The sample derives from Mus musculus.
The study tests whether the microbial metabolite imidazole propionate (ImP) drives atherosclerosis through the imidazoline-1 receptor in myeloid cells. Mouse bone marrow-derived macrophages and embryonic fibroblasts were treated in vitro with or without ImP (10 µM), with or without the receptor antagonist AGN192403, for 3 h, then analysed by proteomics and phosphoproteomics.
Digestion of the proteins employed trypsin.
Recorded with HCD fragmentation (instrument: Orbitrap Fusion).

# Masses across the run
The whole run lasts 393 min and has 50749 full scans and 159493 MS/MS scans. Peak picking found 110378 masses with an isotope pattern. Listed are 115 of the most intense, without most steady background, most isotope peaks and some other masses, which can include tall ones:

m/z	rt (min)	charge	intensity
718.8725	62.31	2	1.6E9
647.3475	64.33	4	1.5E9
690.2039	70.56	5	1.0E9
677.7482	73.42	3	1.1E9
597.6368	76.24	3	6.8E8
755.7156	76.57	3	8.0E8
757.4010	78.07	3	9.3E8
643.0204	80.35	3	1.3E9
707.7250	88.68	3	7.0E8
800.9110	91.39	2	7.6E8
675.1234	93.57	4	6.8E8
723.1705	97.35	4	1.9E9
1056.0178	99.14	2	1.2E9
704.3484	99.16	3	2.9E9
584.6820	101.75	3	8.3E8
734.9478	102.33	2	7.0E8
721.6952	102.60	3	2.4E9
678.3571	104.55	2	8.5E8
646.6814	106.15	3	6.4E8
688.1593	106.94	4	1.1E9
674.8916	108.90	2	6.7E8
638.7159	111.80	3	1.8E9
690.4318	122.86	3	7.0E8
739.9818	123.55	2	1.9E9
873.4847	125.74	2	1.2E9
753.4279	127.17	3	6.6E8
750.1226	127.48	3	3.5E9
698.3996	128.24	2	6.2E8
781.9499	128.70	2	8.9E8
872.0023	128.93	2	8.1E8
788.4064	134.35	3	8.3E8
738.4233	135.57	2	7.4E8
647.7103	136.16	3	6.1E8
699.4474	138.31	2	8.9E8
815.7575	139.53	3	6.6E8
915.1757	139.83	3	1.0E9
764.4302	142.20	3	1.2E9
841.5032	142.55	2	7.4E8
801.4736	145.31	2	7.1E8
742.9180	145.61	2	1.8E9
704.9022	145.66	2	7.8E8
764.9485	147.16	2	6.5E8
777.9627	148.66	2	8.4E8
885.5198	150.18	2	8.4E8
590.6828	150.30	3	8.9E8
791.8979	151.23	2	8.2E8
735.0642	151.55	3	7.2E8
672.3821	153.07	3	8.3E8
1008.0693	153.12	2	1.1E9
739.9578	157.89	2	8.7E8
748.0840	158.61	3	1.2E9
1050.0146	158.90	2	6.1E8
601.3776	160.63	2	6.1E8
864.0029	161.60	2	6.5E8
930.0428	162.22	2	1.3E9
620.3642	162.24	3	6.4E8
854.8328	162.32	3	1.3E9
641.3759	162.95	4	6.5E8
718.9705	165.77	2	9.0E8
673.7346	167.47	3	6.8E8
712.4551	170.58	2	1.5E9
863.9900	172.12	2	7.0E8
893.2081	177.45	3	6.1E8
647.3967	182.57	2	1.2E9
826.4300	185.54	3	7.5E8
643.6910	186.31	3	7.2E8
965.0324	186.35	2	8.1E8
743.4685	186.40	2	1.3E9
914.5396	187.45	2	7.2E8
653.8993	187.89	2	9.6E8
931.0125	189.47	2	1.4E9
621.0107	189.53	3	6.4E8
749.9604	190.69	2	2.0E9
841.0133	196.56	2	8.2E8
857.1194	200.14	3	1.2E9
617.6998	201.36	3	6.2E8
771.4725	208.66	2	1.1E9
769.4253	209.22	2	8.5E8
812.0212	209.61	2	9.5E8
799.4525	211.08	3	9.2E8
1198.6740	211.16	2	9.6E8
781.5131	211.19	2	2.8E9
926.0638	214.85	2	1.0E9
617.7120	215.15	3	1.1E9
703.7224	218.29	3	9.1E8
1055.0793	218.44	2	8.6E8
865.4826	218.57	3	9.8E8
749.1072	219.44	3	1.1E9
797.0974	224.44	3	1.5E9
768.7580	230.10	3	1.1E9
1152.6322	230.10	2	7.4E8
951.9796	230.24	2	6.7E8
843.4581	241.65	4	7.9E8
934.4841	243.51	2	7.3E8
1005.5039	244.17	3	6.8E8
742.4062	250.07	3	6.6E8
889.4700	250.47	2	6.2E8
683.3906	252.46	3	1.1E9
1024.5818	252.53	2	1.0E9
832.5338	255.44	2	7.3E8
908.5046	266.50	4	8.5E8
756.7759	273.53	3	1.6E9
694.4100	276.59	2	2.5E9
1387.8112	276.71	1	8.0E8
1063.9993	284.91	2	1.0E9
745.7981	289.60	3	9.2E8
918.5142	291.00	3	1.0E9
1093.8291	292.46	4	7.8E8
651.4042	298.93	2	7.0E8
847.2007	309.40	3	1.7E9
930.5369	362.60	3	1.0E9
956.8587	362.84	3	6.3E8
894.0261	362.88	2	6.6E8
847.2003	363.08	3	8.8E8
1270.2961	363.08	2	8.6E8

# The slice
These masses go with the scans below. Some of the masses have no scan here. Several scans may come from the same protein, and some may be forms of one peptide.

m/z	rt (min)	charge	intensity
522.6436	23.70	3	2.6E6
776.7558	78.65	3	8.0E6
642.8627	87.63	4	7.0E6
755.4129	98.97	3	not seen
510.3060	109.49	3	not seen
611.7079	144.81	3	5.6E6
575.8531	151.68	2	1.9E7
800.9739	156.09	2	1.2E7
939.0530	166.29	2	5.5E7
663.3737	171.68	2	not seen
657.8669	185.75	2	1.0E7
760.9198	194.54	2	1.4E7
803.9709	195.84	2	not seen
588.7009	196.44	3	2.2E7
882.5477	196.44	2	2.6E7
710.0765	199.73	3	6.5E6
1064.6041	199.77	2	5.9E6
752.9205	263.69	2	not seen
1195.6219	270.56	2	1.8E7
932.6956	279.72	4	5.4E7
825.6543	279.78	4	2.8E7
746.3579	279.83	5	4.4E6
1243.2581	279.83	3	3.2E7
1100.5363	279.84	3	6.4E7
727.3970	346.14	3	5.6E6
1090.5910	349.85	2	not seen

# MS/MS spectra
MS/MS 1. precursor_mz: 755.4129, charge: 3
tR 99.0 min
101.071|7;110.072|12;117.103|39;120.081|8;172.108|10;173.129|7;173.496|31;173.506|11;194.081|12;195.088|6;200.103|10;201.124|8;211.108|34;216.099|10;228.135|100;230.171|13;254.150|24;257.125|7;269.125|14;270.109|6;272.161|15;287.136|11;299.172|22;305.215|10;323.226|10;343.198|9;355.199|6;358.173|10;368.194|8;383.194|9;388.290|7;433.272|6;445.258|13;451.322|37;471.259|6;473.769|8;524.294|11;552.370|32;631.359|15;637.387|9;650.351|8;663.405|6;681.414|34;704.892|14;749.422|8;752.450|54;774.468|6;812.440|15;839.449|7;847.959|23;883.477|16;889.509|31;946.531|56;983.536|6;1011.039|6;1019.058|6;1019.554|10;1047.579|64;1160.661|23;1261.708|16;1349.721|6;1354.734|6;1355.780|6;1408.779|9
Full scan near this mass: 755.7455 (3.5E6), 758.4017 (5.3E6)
Hits:
1. VQASLAANTFTITGHAETK[+304.2071] (confidence 99%)
Protein: Transcription factor BTF3 (Btf3, Q64152)
Annotated peaks:
mz,ion
451.32,y1
552.37,y2
681.41,y3
752.45,y4
889.51,y5
445.26,y5(2+)
946.53,y6
473.77,y6(2+)
1047.58,y7
524.29,y7(2+)
1160.66,y8
1261.71,y9
631.36,y9(2+)
1408.78,y10
704.89,y10(2+)
812.44,y12(2+)
847.96,y13(2+)
883.48,y14(2+)
983.54,y16(2+)
1019.06,y17(2+)
228.14,b2
299.17,b3
663.41,y3-18
839.45,y13-17(2+)
211.11,b2-17
368.19,b4-18
172.11,internal QA-28
173.13,internal SL-28
195.09,internal GH
200.10,internal QA
201.12,internal SL
216.10,internal NT
254.15,internal ASL-18
257.13,internal AAN
269.13,internal QAS-18
272.16,internal ASL
287.14,internal QAS
343.20,internal ASLA
358.17,internal AANT
101.07,imm Q
110.07,imm H
120.08,imm F
305.22,whole tag
1019.55,y17(2+) 13C

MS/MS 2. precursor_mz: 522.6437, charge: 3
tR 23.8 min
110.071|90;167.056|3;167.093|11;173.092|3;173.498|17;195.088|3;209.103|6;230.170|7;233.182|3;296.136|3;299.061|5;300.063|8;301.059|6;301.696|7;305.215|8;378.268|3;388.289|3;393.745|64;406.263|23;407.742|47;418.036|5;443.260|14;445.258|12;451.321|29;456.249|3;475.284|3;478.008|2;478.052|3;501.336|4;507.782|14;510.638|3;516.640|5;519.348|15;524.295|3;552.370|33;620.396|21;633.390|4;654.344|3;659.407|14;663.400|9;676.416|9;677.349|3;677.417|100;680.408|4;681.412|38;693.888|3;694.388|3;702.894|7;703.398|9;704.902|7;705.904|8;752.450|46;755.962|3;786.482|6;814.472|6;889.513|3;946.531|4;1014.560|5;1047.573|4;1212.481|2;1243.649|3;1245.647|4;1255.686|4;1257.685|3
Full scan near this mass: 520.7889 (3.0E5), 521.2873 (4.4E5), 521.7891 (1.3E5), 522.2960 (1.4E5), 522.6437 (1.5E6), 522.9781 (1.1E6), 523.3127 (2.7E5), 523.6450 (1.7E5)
Compared with scan 1, this peptide measures about 698.31 Da lighter. Shared peaks include that scan's y2, y3, y4, y5, y5(2+), y6, y7 and y7(2+).
Hits:
1. [+304.2071]-TITGHAETK[+304.2071] (confidence 99%)
Protein: Transcription factor BTF3 (Btf3, Q64152)
Annotated peaks:
mz,ion
451.32,y1
552.37,y2
681.41,y3
752.45,y4
889.51,y5
445.26,y5(2+)
946.53,y6
1047.57,y7
524.30,y7(2+)
406.26,b1
519.35,b2
620.40,b3
677.42,b4
814.47,b5
407.74,b5(2+)
443.26,b6(2+)
1014.56,b7
507.78,b7(2+)
663.40,y3-18
501.34,b2-18
659.41,b4-18
378.27,a1
786.48,a5
516.64,precursor-18(3+)
167.09,internal GH-28
195.09,internal GH
209.10,internal HA
296.14,internal TGH
110.07,imm H
305.22,whole tag

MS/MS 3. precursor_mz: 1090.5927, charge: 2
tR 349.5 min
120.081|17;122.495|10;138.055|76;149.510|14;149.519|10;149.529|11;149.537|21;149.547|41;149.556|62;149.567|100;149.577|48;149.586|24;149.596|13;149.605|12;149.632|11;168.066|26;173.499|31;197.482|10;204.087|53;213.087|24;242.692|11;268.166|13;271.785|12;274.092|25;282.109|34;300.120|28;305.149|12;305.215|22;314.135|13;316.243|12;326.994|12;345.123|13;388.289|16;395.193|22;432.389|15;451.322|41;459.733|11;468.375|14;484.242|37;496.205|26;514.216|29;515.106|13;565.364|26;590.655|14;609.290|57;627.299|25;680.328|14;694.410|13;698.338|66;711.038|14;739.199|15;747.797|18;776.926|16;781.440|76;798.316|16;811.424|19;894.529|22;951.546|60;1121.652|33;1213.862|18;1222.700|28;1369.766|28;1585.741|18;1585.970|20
Hits:
1. [+42.0106]-ATPDSLALFTGLGLSENK[+304.2071] (confidence 99%)
Protein: Glutamine--tRNA ligase (Qars1, Q8BML9)
Annotated peaks:
mz,ion
451.32,y1
565.36,y2
694.41,y3
781.44,y4
894.53,y5
951.55,y6
1121.65,y8
1222.70,y9
1369.77,y10
514.22,b5
627.30,b6
698.34,b7
811.42,b8
496.21,b5-18
609.29,b6-18
680.33,b7-18
282.11,internal PDS-18
300.12,internal PDS
314.14,internal TPD
484.24,internal PDSLA
120.08,imm F
305.22,whole tag

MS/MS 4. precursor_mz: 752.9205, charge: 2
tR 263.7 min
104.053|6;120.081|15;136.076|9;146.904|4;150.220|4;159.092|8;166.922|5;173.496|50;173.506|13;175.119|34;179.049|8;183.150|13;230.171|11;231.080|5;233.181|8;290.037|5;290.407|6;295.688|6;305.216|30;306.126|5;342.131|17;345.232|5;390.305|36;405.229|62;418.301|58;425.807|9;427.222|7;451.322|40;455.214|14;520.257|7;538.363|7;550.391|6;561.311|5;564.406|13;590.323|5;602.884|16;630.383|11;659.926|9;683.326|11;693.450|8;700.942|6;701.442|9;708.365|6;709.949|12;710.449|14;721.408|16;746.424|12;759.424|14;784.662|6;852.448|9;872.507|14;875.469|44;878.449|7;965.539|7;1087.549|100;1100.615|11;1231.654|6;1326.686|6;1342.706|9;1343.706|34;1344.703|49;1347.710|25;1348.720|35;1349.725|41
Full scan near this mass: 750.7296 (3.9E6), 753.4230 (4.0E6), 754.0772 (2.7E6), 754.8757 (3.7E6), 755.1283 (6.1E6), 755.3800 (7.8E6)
Hits:
1. [+304.2071]-IPDEIIDMVR (confidence 99%)
Protein: U6 snRNA-associated Sm-like protein LSm4 (Lsm4, Q9QXA5)
Annotated peaks:
mz,ion
175.12,y1
405.23,y3
520.26,y4
746.42,y6
875.47,y7
1087.55,y9
418.30,b1
630.38,b3
759.42,b4
872.51,b5
1100.62,b7
1231.65,b8
390.31,a1
342.13,internal PDE
455.21,internal PDEI
683.33,internal PDEIID
104.05,imm M
305.22,whole tag

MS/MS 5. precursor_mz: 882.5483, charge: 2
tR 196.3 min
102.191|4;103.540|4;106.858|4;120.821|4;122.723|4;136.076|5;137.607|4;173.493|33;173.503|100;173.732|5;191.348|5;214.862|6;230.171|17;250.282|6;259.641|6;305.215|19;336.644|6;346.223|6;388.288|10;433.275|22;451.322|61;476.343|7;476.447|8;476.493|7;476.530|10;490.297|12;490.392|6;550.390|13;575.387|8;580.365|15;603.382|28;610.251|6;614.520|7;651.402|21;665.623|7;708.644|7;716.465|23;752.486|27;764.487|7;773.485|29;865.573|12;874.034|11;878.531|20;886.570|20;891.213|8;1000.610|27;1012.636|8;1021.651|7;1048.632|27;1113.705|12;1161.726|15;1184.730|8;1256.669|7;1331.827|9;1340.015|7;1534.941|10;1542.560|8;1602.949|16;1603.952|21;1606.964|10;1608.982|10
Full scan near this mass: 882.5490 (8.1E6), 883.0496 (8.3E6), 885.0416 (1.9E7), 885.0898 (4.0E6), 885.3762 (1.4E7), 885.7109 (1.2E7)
Hits:
1. [+304.2071]-QGLLGINIAEK[+304.2071] (confidence 99%)
Protein: Long-chain specific acyl-CoA dehydrogenase, mitochondrial (Acadl, P51174)
Annotated peaks:
mz,ion
451.32,y1
580.37,y2
651.40,y3
764.49,y4
878.53,y5
1048.63,y7
1161.73,y8
1331.83,y10
433.28,b1
490.30,b2
603.38,b3
716.47,b4
773.49,b5
886.57,b6
1000.61,b7
1113.71,b8
1184.73,b9
575.39,a3
874.03,precursor-17(2+)
305.22,whole tag

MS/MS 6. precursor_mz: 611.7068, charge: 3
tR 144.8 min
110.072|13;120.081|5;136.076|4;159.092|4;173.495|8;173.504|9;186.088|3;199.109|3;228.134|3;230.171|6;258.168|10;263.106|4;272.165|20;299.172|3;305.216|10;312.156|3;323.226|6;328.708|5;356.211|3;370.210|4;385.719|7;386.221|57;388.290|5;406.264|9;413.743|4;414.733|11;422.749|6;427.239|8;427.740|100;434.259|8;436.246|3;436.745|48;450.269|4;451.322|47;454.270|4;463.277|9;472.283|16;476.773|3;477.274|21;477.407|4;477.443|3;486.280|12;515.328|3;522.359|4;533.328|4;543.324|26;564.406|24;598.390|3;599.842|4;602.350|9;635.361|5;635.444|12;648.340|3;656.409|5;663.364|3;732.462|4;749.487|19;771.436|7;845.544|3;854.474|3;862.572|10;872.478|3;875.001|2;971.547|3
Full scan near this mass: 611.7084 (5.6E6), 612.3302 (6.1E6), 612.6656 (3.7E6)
Hits:
1. [+304.2071]-THIDTVINALK[+304.2071] (confidence 99%)
Protein: AP-2 complex subunit alpha-1 (Ap2a1, P17426)
Annotated peaks:
mz,ion
451.32,y1
564.41,y2
635.44,y3
749.49,y4
862.57,y5
406.26,b1
543.32,b2
272.17,b2(2+)
656.41,b3
328.71,b3(2+)
771.44,b4
386.22,b4(2+)
872.48,b5
436.75,b5(2+)
971.55,b6
486.28,b6(2+)
599.84,b8(2+)
635.36,b9(2+)
732.46,y4-17
845.54,y5-17
854.47,b5-18
427.74,b5-18(2+)
477.27,b6-18(2+)
515.33,a2
186.09,internal NA
228.13,internal IN
299.17,internal INA
110.07,imm H
305.22,whole tag

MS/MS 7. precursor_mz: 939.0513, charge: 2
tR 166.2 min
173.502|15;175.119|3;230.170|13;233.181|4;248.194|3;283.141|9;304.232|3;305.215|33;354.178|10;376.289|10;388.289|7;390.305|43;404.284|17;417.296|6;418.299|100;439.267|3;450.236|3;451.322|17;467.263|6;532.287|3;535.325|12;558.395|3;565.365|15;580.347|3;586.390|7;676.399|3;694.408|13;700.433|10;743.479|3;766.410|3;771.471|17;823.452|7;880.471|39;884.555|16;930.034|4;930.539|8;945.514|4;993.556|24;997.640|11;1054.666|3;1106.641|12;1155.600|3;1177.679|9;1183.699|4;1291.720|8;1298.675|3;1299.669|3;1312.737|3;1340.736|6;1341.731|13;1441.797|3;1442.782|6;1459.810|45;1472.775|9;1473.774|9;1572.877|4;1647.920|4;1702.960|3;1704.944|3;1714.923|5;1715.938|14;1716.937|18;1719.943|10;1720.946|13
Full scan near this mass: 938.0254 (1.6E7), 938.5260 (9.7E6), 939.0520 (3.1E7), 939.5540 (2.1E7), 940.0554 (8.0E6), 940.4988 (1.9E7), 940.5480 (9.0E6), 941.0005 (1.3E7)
Hits:
1. [+304.2071]-LPANALLGEENK[+304.2071] (confidence 99%)
Protein: Long-chain specific acyl-CoA dehydrogenase, mitochondrial (Acadl, P51174)
Annotated peaks:
mz,ion
451.32,y1
565.37,y2
694.41,y3
823.45,y4
880.47,y5
993.56,y6
1106.64,y7
1177.68,y8
1291.72,y9
1459.81,y11
418.30,b1
586.39,b3
700.43,b4
771.47,b5
884.56,b6
997.64,b7
1054.67,b8
1183.70,b9
1312.74,b10
676.40,y3-18
1441.80,y11-18
1442.78,y11-17
390.31,a1
558.40,a3
743.48,a5
930.54,precursor-17(2+)
283.14,internal PAN
354.18,internal PANA
467.26,internal PANAL
580.35,internal PANALL
305.22,whole tag

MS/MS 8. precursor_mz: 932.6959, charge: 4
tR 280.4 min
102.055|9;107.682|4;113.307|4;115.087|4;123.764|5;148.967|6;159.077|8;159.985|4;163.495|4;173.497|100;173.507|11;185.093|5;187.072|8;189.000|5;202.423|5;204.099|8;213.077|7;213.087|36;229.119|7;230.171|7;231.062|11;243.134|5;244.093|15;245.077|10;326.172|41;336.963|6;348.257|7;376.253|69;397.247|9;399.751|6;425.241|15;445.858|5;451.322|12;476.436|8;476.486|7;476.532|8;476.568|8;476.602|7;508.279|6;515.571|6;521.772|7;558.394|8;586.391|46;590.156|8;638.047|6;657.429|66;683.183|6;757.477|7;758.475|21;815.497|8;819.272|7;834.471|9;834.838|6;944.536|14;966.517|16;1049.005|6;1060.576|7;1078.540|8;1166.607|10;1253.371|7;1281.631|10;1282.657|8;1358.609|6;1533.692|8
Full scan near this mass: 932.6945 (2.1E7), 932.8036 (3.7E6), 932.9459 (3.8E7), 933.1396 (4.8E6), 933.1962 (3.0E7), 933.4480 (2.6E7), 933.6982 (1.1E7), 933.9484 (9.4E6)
Hits:
1. [+304.2071]-APLATGEDDDDEVPDLVENFDEASK[+304.2071]NEAN (confidence 90%)
Protein: Transcription factor BTF3 (Btf3, Q64152)
Annotated peaks:
mz,ion
204.10,y2
966.52,y6
1166.61,y8
1281.63,y9
376.25,b1
586.39,b3
657.43,b4
758.48,b5
815.50,b6
944.54,b7
1533.69,b12
187.07,y2-17
348.26,a1
558.39,a3
326.17,internal EVP
425.24,internal VPDL
102.06,imm E

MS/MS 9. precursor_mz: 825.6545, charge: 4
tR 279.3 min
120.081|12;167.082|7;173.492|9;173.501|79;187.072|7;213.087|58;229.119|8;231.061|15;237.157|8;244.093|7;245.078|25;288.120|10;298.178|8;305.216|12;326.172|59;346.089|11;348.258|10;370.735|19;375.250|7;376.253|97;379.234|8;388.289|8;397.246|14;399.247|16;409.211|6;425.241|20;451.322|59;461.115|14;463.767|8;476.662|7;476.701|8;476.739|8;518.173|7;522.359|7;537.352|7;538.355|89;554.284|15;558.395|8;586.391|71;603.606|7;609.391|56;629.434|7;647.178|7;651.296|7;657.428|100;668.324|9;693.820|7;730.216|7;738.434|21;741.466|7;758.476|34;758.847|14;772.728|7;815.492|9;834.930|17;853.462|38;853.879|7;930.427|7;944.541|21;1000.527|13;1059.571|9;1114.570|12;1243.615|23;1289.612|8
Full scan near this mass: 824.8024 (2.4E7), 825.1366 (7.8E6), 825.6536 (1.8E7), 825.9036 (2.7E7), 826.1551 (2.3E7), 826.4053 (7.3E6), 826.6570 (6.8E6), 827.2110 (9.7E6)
Against scan 8, this peptide measures about 428.17 Da lighter. Shared peaks include scan 8's b1, b3, b4, b5, b6 and b7. Shifted by that mass: scan 8's y6 to 538.36 (y2 here), y8 to 738.43 (y4 here), y9 to 853.46 (y5 here).
Hits:
1. [+304.2071]-APLATGEDDDDEVPDLVENFDEASK[+304.2071] (confidence 99%)
Protein: Transcription factor BTF3 (Btf3, Q64152)
Annotated peaks:
mz,ion
451.32,y1
538.36,y2
609.39,y3
738.43,y4
853.46,y5
1000.53,y6
1114.57,y7
1243.62,y8
376.25,b1
586.39,b3
657.43,b4
758.48,b5
815.49,b6
944.54,b7
1059.57,b8
1289.61,b10
348.26,a1
558.40,a3
629.43,a4
187.07,internal GE
213.09,internal PD
229.12,internal EV
231.06,internal DD
244.09,internal EN
245.08,internal ED
288.12,internal TGE
326.17,internal EVP
346.09,internal DDD
425.24,internal VPDL
461.12,internal DDDD
554.28,internal PDLVE
668.32,internal PDLVEN
120.08,imm F
305.22,whole tag

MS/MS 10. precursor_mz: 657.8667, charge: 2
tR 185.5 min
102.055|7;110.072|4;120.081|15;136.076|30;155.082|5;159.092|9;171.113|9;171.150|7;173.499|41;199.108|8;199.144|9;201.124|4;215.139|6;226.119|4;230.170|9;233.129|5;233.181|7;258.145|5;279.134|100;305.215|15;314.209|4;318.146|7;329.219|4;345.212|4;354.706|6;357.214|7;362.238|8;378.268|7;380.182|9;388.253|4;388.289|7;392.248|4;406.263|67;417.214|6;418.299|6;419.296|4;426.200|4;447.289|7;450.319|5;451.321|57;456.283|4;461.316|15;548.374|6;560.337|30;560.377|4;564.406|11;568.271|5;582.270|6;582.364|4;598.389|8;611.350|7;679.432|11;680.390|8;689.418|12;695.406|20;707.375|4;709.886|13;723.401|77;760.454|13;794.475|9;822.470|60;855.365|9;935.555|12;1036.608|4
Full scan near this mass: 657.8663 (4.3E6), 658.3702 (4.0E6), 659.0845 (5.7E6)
Hits:
1. [+304.2071]-TPGYVITPY (confidence 98%)
Protein: Glutamine--tRNA ligase (Qars1, Q8BML9)
Annotated peaks:
mz,ion
279.13,y2
380.18,y3
406.26,b1
560.34,b3
723.40,b4
822.47,b5
935.56,b6
1036.61,b7
378.27,a1
695.41,a4
794.48,a5
155.08,internal PG
171.11,internal TP-28
199.11,internal TP
215.14,internal IT
314.21,internal VIT
318.15,internal PGY
417.21,internal PGYV
136.08,imm Y
305.22,whole tag

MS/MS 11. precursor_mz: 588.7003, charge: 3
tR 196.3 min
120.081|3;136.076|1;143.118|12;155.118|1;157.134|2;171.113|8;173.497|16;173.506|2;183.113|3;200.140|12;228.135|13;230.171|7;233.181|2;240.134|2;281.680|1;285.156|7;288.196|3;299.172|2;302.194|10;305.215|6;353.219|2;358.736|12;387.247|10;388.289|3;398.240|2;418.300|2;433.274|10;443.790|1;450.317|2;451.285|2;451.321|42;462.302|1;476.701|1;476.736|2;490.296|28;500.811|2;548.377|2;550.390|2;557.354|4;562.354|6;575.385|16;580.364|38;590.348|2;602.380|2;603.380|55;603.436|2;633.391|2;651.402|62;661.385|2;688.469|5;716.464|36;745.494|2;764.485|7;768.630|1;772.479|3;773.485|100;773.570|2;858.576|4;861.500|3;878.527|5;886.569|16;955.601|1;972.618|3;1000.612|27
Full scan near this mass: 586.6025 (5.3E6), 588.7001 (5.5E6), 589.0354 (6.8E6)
The same neutral mass as scan 5, at another charge and at about the same time. Recurring here: that scan's b5, b6, b7, y1, y2, y3, y4 and y5.
Hits:
1. [+304.2071]-QGLLGINIAEK[+304.2071] (confidence 99%)
Protein: Long-chain specific acyl-CoA dehydrogenase, mitochondrial (Acadl, P51174)
Annotated peaks:
mz,ion
451.32,y1
580.36,y2
651.40,y3
764.49,y4
878.53,y5
433.27,b1
490.30,b2
603.38,b3
716.46,b4
773.49,b5
886.57,b6
1000.61,b7
562.35,y2-18
281.68,y2-18(2+)
633.39,y3-18
861.50,y5-17
462.30,a2
575.39,a3
688.47,a4
745.49,a5
858.58,a6
972.62,a7
143.12,internal GL-28
171.11,internal GL
200.14,internal IN-28
228.14,internal IN
285.16,internal GIN
299.17,internal NIA
398.24,internal LGIN
305.22,whole tag

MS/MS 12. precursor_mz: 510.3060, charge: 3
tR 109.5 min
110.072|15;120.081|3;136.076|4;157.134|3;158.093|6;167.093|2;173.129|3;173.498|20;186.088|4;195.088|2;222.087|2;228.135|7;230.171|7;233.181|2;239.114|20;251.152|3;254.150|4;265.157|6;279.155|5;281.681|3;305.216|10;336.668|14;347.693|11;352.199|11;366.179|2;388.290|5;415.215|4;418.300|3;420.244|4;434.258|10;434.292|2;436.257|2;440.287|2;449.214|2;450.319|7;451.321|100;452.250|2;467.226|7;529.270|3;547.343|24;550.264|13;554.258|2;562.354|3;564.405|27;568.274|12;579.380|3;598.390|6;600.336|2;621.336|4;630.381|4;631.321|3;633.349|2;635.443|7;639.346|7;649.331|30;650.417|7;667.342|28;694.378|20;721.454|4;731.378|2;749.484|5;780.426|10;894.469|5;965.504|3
Relative to scan 6, the neutral mass is about 304.20 Da lighter. Recurring here: scan 6's y1, y2, y3 and y4. Shifted by that mass: that scan's b2 to 239.11, b3 to 352.20, b4 to 467.23, b5 to 568.27, b6 to 667.34.
Hits:
1. THIDTVINALK[+304.2071] (confidence 99%)
Protein: AP-2 complex subunit alpha-1 (Ap2a1, P17426)
Annotated peaks:
mz,ion
451.32,y1
564.41,y2
635.44,y3
749.48,y4
239.11,b2
352.20,b3
467.23,b4
568.27,b5
667.34,b6
780.43,b7
894.47,b8
965.50,b9
434.29,y1-17
449.21,b4-18
550.26,b5-18
649.33,b6-18
639.35,a6
158.09,internal NA-28
186.09,internal NA
228.14,internal IN
251.15,internal HI
366.18,internal HID
110.07,imm H
305.22,whole tag

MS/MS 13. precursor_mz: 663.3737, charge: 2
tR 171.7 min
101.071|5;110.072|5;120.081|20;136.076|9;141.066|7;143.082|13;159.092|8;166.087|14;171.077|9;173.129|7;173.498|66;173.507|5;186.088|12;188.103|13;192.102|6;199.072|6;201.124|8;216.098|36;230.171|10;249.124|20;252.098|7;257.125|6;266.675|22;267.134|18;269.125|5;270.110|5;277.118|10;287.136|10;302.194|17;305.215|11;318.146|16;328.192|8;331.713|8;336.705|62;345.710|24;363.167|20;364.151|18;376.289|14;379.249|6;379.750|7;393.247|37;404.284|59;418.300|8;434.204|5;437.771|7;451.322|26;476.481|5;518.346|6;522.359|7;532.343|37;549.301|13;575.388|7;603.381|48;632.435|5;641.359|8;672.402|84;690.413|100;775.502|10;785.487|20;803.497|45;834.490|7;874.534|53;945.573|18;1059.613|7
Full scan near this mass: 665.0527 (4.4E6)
Hits:
1. [+304.2071]-VQASLAANTF (confidence 99%)
Protein: Transcription factor BTF3 (Btf3, Q64152)
Annotated peaks:
mz,ion
166.09,y1
267.13,y2
404.28,b1
532.34,b2
603.38,b3
690.41,b4
803.50,b5
874.53,b6
945.57,b7
1059.61,b8
249.12,y2-18
363.17,y3-18
364.15,y3-17
434.20,y4-18
672.40,b4-18
785.49,b5-18
376.29,a1
575.39,a3
775.50,a5
143.08,internal AA
173.13,internal SL-28
186.09,internal AN
188.10,internal NT-28
201.12,internal SL
216.10,internal NT
257.13,internal AAN
269.13,internal QAS-18
287.14,internal QAS
101.07,imm Q
120.08,imm F
305.22,whole tag

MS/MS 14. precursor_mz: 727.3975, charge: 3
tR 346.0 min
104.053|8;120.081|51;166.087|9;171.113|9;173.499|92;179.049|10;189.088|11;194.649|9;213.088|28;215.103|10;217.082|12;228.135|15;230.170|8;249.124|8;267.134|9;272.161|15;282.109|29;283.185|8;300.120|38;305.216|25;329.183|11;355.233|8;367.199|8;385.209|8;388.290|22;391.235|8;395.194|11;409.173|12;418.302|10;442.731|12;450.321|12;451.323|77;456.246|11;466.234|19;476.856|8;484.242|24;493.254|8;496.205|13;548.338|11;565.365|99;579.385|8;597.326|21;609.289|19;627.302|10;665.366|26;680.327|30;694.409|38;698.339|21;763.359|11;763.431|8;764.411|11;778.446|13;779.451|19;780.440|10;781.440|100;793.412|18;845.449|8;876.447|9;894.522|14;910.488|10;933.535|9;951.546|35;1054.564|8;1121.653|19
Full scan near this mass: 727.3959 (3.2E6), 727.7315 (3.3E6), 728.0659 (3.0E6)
The same neutral mass as scan 3, in a different charge state, but 3 min earlier. Shared peaks include that scan's b7, y1, y2, y3, y4, y5, y6 and y8.
Hits:
1. [+42.0106]-ATPDSLALFTGLGLSENK[+304.2071] (confidence 99%)
Protein: Glutamine--tRNA ligase (Qars1, Q8BML9)
Annotated peaks:
mz,ion
451.32,y1
565.37,y2
283.19,y2(2+)
694.41,y3
781.44,y4
894.52,y5
951.55,y6
1121.65,y8
215.10,b2
627.30,b6
698.34,b7
548.34,y2-17
763.43,y4-18
764.41,y4-17
933.54,y6-18
409.17,b4-18
496.21,b5-18
609.29,b6-18
680.33,b7-18
793.41,b8-18
171.11,internal GL
189.09,internal SE-28
213.09,internal PD
217.08,internal SE
228.14,internal GLG
249.12,internal FT
272.16,internal SLA
282.11,internal PDS-18
300.12,internal PDS
329.18,internal TGLG
484.24,internal PDSLA
597.33,internal PDSLAL
120.08,imm F
305.22,whole tag

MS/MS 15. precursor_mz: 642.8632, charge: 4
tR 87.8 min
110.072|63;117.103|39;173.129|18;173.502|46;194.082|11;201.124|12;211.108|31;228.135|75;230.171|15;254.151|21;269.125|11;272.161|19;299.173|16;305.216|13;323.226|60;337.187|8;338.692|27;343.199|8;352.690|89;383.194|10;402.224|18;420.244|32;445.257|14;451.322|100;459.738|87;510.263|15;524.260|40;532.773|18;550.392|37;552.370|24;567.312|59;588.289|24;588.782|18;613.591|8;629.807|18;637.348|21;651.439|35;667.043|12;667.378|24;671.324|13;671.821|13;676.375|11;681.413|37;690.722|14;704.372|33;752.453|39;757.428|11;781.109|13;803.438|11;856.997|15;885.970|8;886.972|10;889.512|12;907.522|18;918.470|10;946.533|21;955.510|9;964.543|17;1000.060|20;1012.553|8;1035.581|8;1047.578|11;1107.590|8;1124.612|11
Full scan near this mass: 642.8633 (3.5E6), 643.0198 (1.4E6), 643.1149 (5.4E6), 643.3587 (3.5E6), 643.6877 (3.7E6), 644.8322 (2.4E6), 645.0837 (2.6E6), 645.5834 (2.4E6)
Relative to scan 1, the neutral mass is about 304.21 Da heavier. The peaks in common include scan 1's y1, y2, y3, y4, y5, y5(2+), y6 and y7.
Hits:
1. [+304.2071]-VQASLAANTFTITGHAETK[+304.2071] (confidence 90%)
Protein: Transcription factor BTF3 (Btf3, Q64152)
Annotated peaks:
mz,ion
451.32,y1
552.37,y2
681.41,y3
752.45,y4
889.51,y5
445.26,y5(2+)
946.53,y6
1047.58,y7
803.44,y12-18(2+)
254.15,internal ASL-18
272.16,internal ASL
343.20,internal ASLA
110.07,imm H
305.22,whole tag
Probable co-eluting peptide: [+304.2071]-DFHVDEQTTVK[+304.2071]/3 at m/z 643.02, with y2 550.39, b2 567.31, y3 651.44, b3 704.37, b5 918.47, y7 1124.61

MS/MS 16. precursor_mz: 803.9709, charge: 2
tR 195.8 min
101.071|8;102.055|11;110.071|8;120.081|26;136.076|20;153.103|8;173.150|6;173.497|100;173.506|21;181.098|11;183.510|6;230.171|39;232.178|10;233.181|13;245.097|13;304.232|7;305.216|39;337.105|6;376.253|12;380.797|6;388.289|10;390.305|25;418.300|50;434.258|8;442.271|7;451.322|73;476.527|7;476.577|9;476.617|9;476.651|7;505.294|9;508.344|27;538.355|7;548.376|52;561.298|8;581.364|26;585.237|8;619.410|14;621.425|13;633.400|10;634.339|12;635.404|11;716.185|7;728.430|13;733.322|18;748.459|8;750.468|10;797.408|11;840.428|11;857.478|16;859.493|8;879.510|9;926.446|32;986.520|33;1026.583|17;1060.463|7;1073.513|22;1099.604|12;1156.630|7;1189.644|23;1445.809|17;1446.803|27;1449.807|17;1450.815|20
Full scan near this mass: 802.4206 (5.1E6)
Hits:
1. [+304.2071]-LYFEELGK[+304.2071] (confidence 99%)
Protein: Polypeptide N-acetylgalactosaminyltransferase 2 (Galnt2, Q6PB93)
Annotated peaks:
mz,ion
451.32,y1
508.34,y2
621.43,y3
750.47,y4
879.51,y5
1026.58,y6
1189.64,y7
418.30,b1
581.36,b2
728.43,b3
857.48,b4
986.52,b5
1099.60,b6
1156.63,b7
390.31,a1
102.06,imm E
120.08,imm F
136.08,imm Y
305.22,whole tag

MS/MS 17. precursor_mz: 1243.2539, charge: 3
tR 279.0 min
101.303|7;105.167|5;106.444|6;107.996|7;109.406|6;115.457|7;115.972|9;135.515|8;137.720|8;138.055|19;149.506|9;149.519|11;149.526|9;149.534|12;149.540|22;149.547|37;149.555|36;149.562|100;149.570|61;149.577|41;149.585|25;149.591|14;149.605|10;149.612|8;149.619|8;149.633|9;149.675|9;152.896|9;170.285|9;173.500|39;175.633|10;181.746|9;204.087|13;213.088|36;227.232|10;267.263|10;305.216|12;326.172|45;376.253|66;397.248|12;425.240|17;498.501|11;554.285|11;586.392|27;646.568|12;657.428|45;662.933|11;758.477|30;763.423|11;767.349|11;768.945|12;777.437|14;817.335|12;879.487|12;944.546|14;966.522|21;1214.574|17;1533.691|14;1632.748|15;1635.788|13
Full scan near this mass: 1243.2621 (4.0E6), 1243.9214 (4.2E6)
Same neutral mass as scan 8, at another charge. The peaks in common include scan 8's b1, b3, b4, b5, b7, b12 and y6.
Hits:
1. [+304.2071]-APLATGEDDDDEVPDLVENFDEASK[+304.2071]NEAN (confidence 90%)
Protein: Transcription factor BTF3 (Btf3, Q64152)
Annotated peaks:
mz,ion
879.49,y5
966.52,y6
376.25,b1
586.39,b3
657.43,b4
758.48,b5
944.55,b7
1533.69,b12
1632.75,b13
326.17,internal EVP
425.24,internal VPDL
554.29,internal PDLVE
305.22,whole tag

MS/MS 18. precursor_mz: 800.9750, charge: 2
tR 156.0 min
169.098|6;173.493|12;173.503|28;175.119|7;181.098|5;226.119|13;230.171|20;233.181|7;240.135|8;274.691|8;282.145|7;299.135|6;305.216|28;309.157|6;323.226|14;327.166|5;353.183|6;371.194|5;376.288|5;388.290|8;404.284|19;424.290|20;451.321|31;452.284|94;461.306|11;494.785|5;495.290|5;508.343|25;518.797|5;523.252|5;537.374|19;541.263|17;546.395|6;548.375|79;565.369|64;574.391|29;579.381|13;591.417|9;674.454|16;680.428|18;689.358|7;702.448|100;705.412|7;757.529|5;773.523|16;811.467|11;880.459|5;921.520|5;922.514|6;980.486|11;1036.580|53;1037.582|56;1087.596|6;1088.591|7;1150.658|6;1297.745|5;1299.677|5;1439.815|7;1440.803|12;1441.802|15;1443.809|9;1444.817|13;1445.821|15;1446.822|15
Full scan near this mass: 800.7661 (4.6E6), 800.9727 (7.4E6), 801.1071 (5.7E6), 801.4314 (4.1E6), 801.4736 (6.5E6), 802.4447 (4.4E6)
Hits:
1. [+304.2071]-FIPQMTAGK[+304.2071] (confidence 99%)
Protein: Long-chain specific acyl-CoA dehydrogenase, mitochondrial (Acadl, P51174)
Annotated peaks:
mz,ion
451.32,y1
508.34,y2
579.38,y3
680.43,y4
811.47,y5
1036.58,y7
518.80,y7(2+)
452.28,b1
565.37,b2
921.52,b5
424.29,a1
537.37,a2
305.22,whole tag
1037.58,y7 13C

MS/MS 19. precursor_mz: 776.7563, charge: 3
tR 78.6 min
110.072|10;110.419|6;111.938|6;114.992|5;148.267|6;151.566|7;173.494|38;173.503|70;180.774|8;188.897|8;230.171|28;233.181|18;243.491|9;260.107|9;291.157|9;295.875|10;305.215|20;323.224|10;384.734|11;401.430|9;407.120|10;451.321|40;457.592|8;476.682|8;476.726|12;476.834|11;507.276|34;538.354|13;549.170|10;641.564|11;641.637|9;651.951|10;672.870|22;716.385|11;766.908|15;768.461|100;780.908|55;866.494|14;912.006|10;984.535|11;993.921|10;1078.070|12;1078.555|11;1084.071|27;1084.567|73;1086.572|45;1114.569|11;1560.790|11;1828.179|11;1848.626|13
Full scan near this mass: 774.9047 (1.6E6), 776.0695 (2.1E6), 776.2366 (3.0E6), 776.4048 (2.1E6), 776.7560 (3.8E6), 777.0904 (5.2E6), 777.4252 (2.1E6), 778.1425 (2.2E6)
Hits:
1. [+304.2071]-SDFK[+304.2071]EESEPGYK[+304.2071] (confidence 90%)
Protein: Glutamine--tRNA ligase (Qars1, Q8BML9)
Annotated peaks:
mz,ion
451.32,y1
768.46,y4
384.73,y4(2+)
984.54,y6
507.28,b2
672.87,b6(2+)
716.39,b7(2+)
780.91,b8(2+)
305.22,whole tag

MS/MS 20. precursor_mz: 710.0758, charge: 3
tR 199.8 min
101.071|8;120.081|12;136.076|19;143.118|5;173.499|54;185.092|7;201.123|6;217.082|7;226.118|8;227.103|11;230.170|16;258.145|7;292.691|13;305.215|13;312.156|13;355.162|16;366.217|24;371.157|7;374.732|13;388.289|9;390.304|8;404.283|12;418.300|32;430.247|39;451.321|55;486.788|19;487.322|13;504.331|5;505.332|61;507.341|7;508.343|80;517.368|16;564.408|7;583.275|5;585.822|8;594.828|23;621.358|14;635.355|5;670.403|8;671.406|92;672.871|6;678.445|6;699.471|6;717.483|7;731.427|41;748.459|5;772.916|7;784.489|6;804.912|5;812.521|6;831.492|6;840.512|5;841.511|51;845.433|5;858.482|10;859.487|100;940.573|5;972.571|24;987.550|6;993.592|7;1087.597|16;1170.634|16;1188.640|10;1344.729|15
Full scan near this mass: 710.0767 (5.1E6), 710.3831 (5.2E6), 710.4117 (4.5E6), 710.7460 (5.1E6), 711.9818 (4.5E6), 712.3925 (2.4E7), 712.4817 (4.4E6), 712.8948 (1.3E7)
Hits:
1. [+304.2071]-ISPEQIDTVGIYGK[+304.2071] (confidence 99%)
Protein: Galectin-8 (Lgals8, Q9JL15)
Annotated peaks:
mz,ion
451.32,y1
508.34,y2
671.41,y3
784.49,y4
841.51,y5
940.57,y6
418.30,b1
505.33,b2
731.43,b4
859.49,b5
972.57,b6
1087.60,b7
1188.64,b8
1344.73,b10
487.32,b2-18
1170.63,b8-18
390.30,a1
831.49,a5
185.09,internal SP
201.12,internal TV
217.08,internal DT
227.10,internal PE
258.15,internal TVG
355.16,internal PEQ
583.28,internal PEQID
101.07,imm Q
136.08,imm Y
305.22,whole tag

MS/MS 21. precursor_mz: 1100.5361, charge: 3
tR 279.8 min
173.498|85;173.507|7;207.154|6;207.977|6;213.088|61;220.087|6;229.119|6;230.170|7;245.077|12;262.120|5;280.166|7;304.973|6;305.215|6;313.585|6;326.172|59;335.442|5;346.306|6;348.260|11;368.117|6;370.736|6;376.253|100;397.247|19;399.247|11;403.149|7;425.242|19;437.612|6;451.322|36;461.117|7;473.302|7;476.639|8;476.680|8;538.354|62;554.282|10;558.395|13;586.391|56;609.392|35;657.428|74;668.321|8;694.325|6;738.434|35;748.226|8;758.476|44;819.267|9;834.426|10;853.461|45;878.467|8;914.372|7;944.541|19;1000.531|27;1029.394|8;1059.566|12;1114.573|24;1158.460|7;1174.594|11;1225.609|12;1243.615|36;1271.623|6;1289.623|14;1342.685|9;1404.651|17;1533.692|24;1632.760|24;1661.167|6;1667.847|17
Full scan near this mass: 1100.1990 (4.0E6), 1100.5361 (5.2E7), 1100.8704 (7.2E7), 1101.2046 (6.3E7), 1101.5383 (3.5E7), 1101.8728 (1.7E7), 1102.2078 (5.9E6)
Same neutral mass as scan 9, in a different charge state and at about the same time. Recurring here: that scan's y1, y2, y3, y4, y5, y6, y7 and y8.
Hits:
1. [+304.2071]-APLATGEDDDDEVPDLVENFDEASK[+304.2071] (confidence 99%)
Protein: Transcription factor BTF3 (Btf3, Q64152)
Annotated peaks:
mz,ion
451.32,y1
538.35,y2
609.39,y3
738.43,y4
853.46,y5
1000.53,y6
1114.57,y7
1243.62,y8
1342.69,y9
1667.85,y12
834.43,y12(2+)
376.25,b1
473.30,b2
586.39,b3
657.43,b4
758.48,b5
944.54,b7
1059.57,b8
1174.59,b9
1289.62,b10
1404.65,b11
1533.69,b12
1632.76,b13
1225.61,y8-18
1271.62,b10-18
348.26,a1
558.40,a3
213.09,internal PD
229.12,internal EV
245.08,internal ED
262.12,internal NF
326.17,internal EVP
403.15,internal TGED
425.24,internal VPDL
461.12,internal DDDD
554.28,internal PDLVE
305.22,whole tag

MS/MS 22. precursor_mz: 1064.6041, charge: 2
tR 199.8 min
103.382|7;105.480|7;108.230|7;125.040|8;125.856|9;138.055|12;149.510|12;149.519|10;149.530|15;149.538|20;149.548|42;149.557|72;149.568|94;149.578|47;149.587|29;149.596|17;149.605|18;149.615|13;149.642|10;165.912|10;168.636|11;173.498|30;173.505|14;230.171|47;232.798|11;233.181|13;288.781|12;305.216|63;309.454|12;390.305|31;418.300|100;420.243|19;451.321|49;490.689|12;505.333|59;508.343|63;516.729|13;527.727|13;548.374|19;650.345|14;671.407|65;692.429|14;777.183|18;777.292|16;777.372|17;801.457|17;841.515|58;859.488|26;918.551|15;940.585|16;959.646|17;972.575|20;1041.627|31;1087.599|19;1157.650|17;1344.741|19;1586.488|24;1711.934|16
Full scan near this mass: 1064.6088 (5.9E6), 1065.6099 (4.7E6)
Same neutral mass as scan 20, at another charge and at about the same time. The peaks in common include scan 20's b6, b7, b10, y1, y2, y3, y5 and y6.
Hits:
1. [+304.2071]-ISPEQIDTVGIYGK[+304.2071] (confidence 90%)
Protein: Galectin-8 (Lgals8, Q9JL15)
Annotated peaks:
mz,ion
451.32,y1
508.34,y2
671.41,y3
841.52,y5
940.59,y6
1041.63,y7
418.30,b1
505.33,b2
859.49,b5
972.58,b6
1087.60,b7
1344.74,b10
390.31,a1
305.22,whole tag

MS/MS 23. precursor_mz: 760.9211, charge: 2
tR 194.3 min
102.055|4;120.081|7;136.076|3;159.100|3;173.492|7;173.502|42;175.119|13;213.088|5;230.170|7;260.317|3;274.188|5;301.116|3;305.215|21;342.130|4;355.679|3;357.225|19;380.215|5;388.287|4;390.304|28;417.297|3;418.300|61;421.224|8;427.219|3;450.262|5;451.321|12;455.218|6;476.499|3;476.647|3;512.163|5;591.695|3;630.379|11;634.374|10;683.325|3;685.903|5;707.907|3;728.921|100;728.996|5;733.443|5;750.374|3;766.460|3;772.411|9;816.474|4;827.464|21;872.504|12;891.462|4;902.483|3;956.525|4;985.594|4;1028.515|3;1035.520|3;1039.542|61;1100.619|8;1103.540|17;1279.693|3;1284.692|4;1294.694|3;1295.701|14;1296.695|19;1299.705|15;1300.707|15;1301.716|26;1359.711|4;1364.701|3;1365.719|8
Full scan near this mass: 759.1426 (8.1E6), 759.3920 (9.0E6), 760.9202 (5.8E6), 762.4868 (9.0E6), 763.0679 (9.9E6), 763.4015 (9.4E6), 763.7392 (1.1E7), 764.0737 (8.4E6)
Against scan 4, the neutral mass is about 16.00 Da heavier. The peaks in common include scan 4's b1, b3, b5, b7 and y1. Moved by the same mass: that scan's y3 to 421.22, y7 to 891.46, y9 to 1103.54.
Hits:
1. [+304.2071]-IPDEIIDM[+15.9949]VR (confidence 99%)
Protein: U6 snRNA-associated Sm-like protein LSm4 (Lsm4, Q9QXA5)
Annotated peaks:
mz,ion
175.12,y1
274.19,y2
421.22,y3
891.46,y7
1103.54,y9
418.30,b1
630.38,b3
872.50,b5
985.59,b6
1100.62,b7
357.23,y3-64
827.46,y7-64
1039.54,y9-64
390.30,a1
728.92,precursor-64(2+)
342.13,internal PDE
455.22,internal PDEI
683.33,internal PDEIID
102.06,imm E
305.22,whole tag

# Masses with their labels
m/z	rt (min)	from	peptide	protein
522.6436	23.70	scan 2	[+304.2071]-TITGHAETK[+304.2071]	Btf3
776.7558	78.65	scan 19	[+304.2071]-SDFK[+304.2071]EESEPGYK[+304.2071]	Qars1
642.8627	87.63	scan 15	[+304.2071]-VQASLAANTFTITGHAETK[+304.2071]	Btf3
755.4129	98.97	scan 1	VQASLAANTFTITGHAETK[+304.2071]	Btf3
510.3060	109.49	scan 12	THIDTVINALK[+304.2071]	Ap2a1
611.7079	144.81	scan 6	[+304.2071]-THIDTVINALK[+304.2071]	Ap2a1
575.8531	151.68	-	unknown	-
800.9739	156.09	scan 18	[+304.2071]-FIPQMTAGK[+304.2071]	Acadl
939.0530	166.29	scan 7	[+304.2071]-LPANALLGEENK[+304.2071]	Acadl
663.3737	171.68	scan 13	[+304.2071]-VQASLAANTF	Btf3
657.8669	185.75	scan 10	[+304.2071]-TPGYVITPY	Qars1
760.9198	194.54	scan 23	[+304.2071]-IPDEIIDM[+15.9949]VR	Lsm4
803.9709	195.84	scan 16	[+304.2071]-LYFEELGK[+304.2071]	Galnt2
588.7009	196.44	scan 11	[+304.2071]-QGLLGINIAEK[+304.2071]	Acadl
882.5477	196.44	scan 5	[+304.2071]-QGLLGINIAEK[+304.2071]	Acadl
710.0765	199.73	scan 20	[+304.2071]-ISPEQIDTVGIYGK[+304.2071]	Lgals8
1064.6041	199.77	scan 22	[+304.2071]-ISPEQIDTVGIYGK[+304.2071]	Lgals8
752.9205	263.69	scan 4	[+304.2071]-IPDEIIDMVR	Lsm4
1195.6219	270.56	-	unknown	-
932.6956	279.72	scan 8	[+304.2071]-APLATGEDDDDEVPDLVENFDEASK[+304.2071]NEAN	Btf3
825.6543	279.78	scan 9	[+304.2071]-APLATGEDDDDEVPDLVENFDEASK[+304.2071]	Btf3
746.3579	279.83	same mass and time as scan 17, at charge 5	[+304.2071]-APLATGEDDDDEVPDLVENFDEASK[+304.2071]NEAN	Btf3
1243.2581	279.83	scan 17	[+304.2071]-APLATGEDDDDEVPDLVENFDEASK[+304.2071]NEAN	Btf3
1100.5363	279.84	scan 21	[+304.2071]-APLATGEDDDDEVPDLVENFDEASK[+304.2071]	Btf3
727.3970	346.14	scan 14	[+42.0106]-ATPDSLALFTGLGLSENK[+304.2071]	Qars1
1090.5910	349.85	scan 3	[+42.0106]-ATPDSLALFTGLGLSENK[+304.2071]	Qars1

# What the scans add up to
- Scans 1, 2, 8, 9, 13, 15, 17 and 21: 5 peptides of Transcription factor BTF3 (Btf3, Q64152). These scans cover residues 121-139 and 176-204 of its 204 residues.
- Scans 3, 10, 14 and 19: 3 peptides of Glutamine--tRNA ligase (Qars1, Q8BML9). These scans cover residues 2-19, 240-248 and 617-628 of its 775 residues.
- Scans 5, 7, 11 and 18: 3 peptides of Long-chain specific acyl-CoA dehydrogenase, mitochondrial (Acadl, P51174). These scans cover residues 96-106, 157-165 and 268-279 of its 430 residues.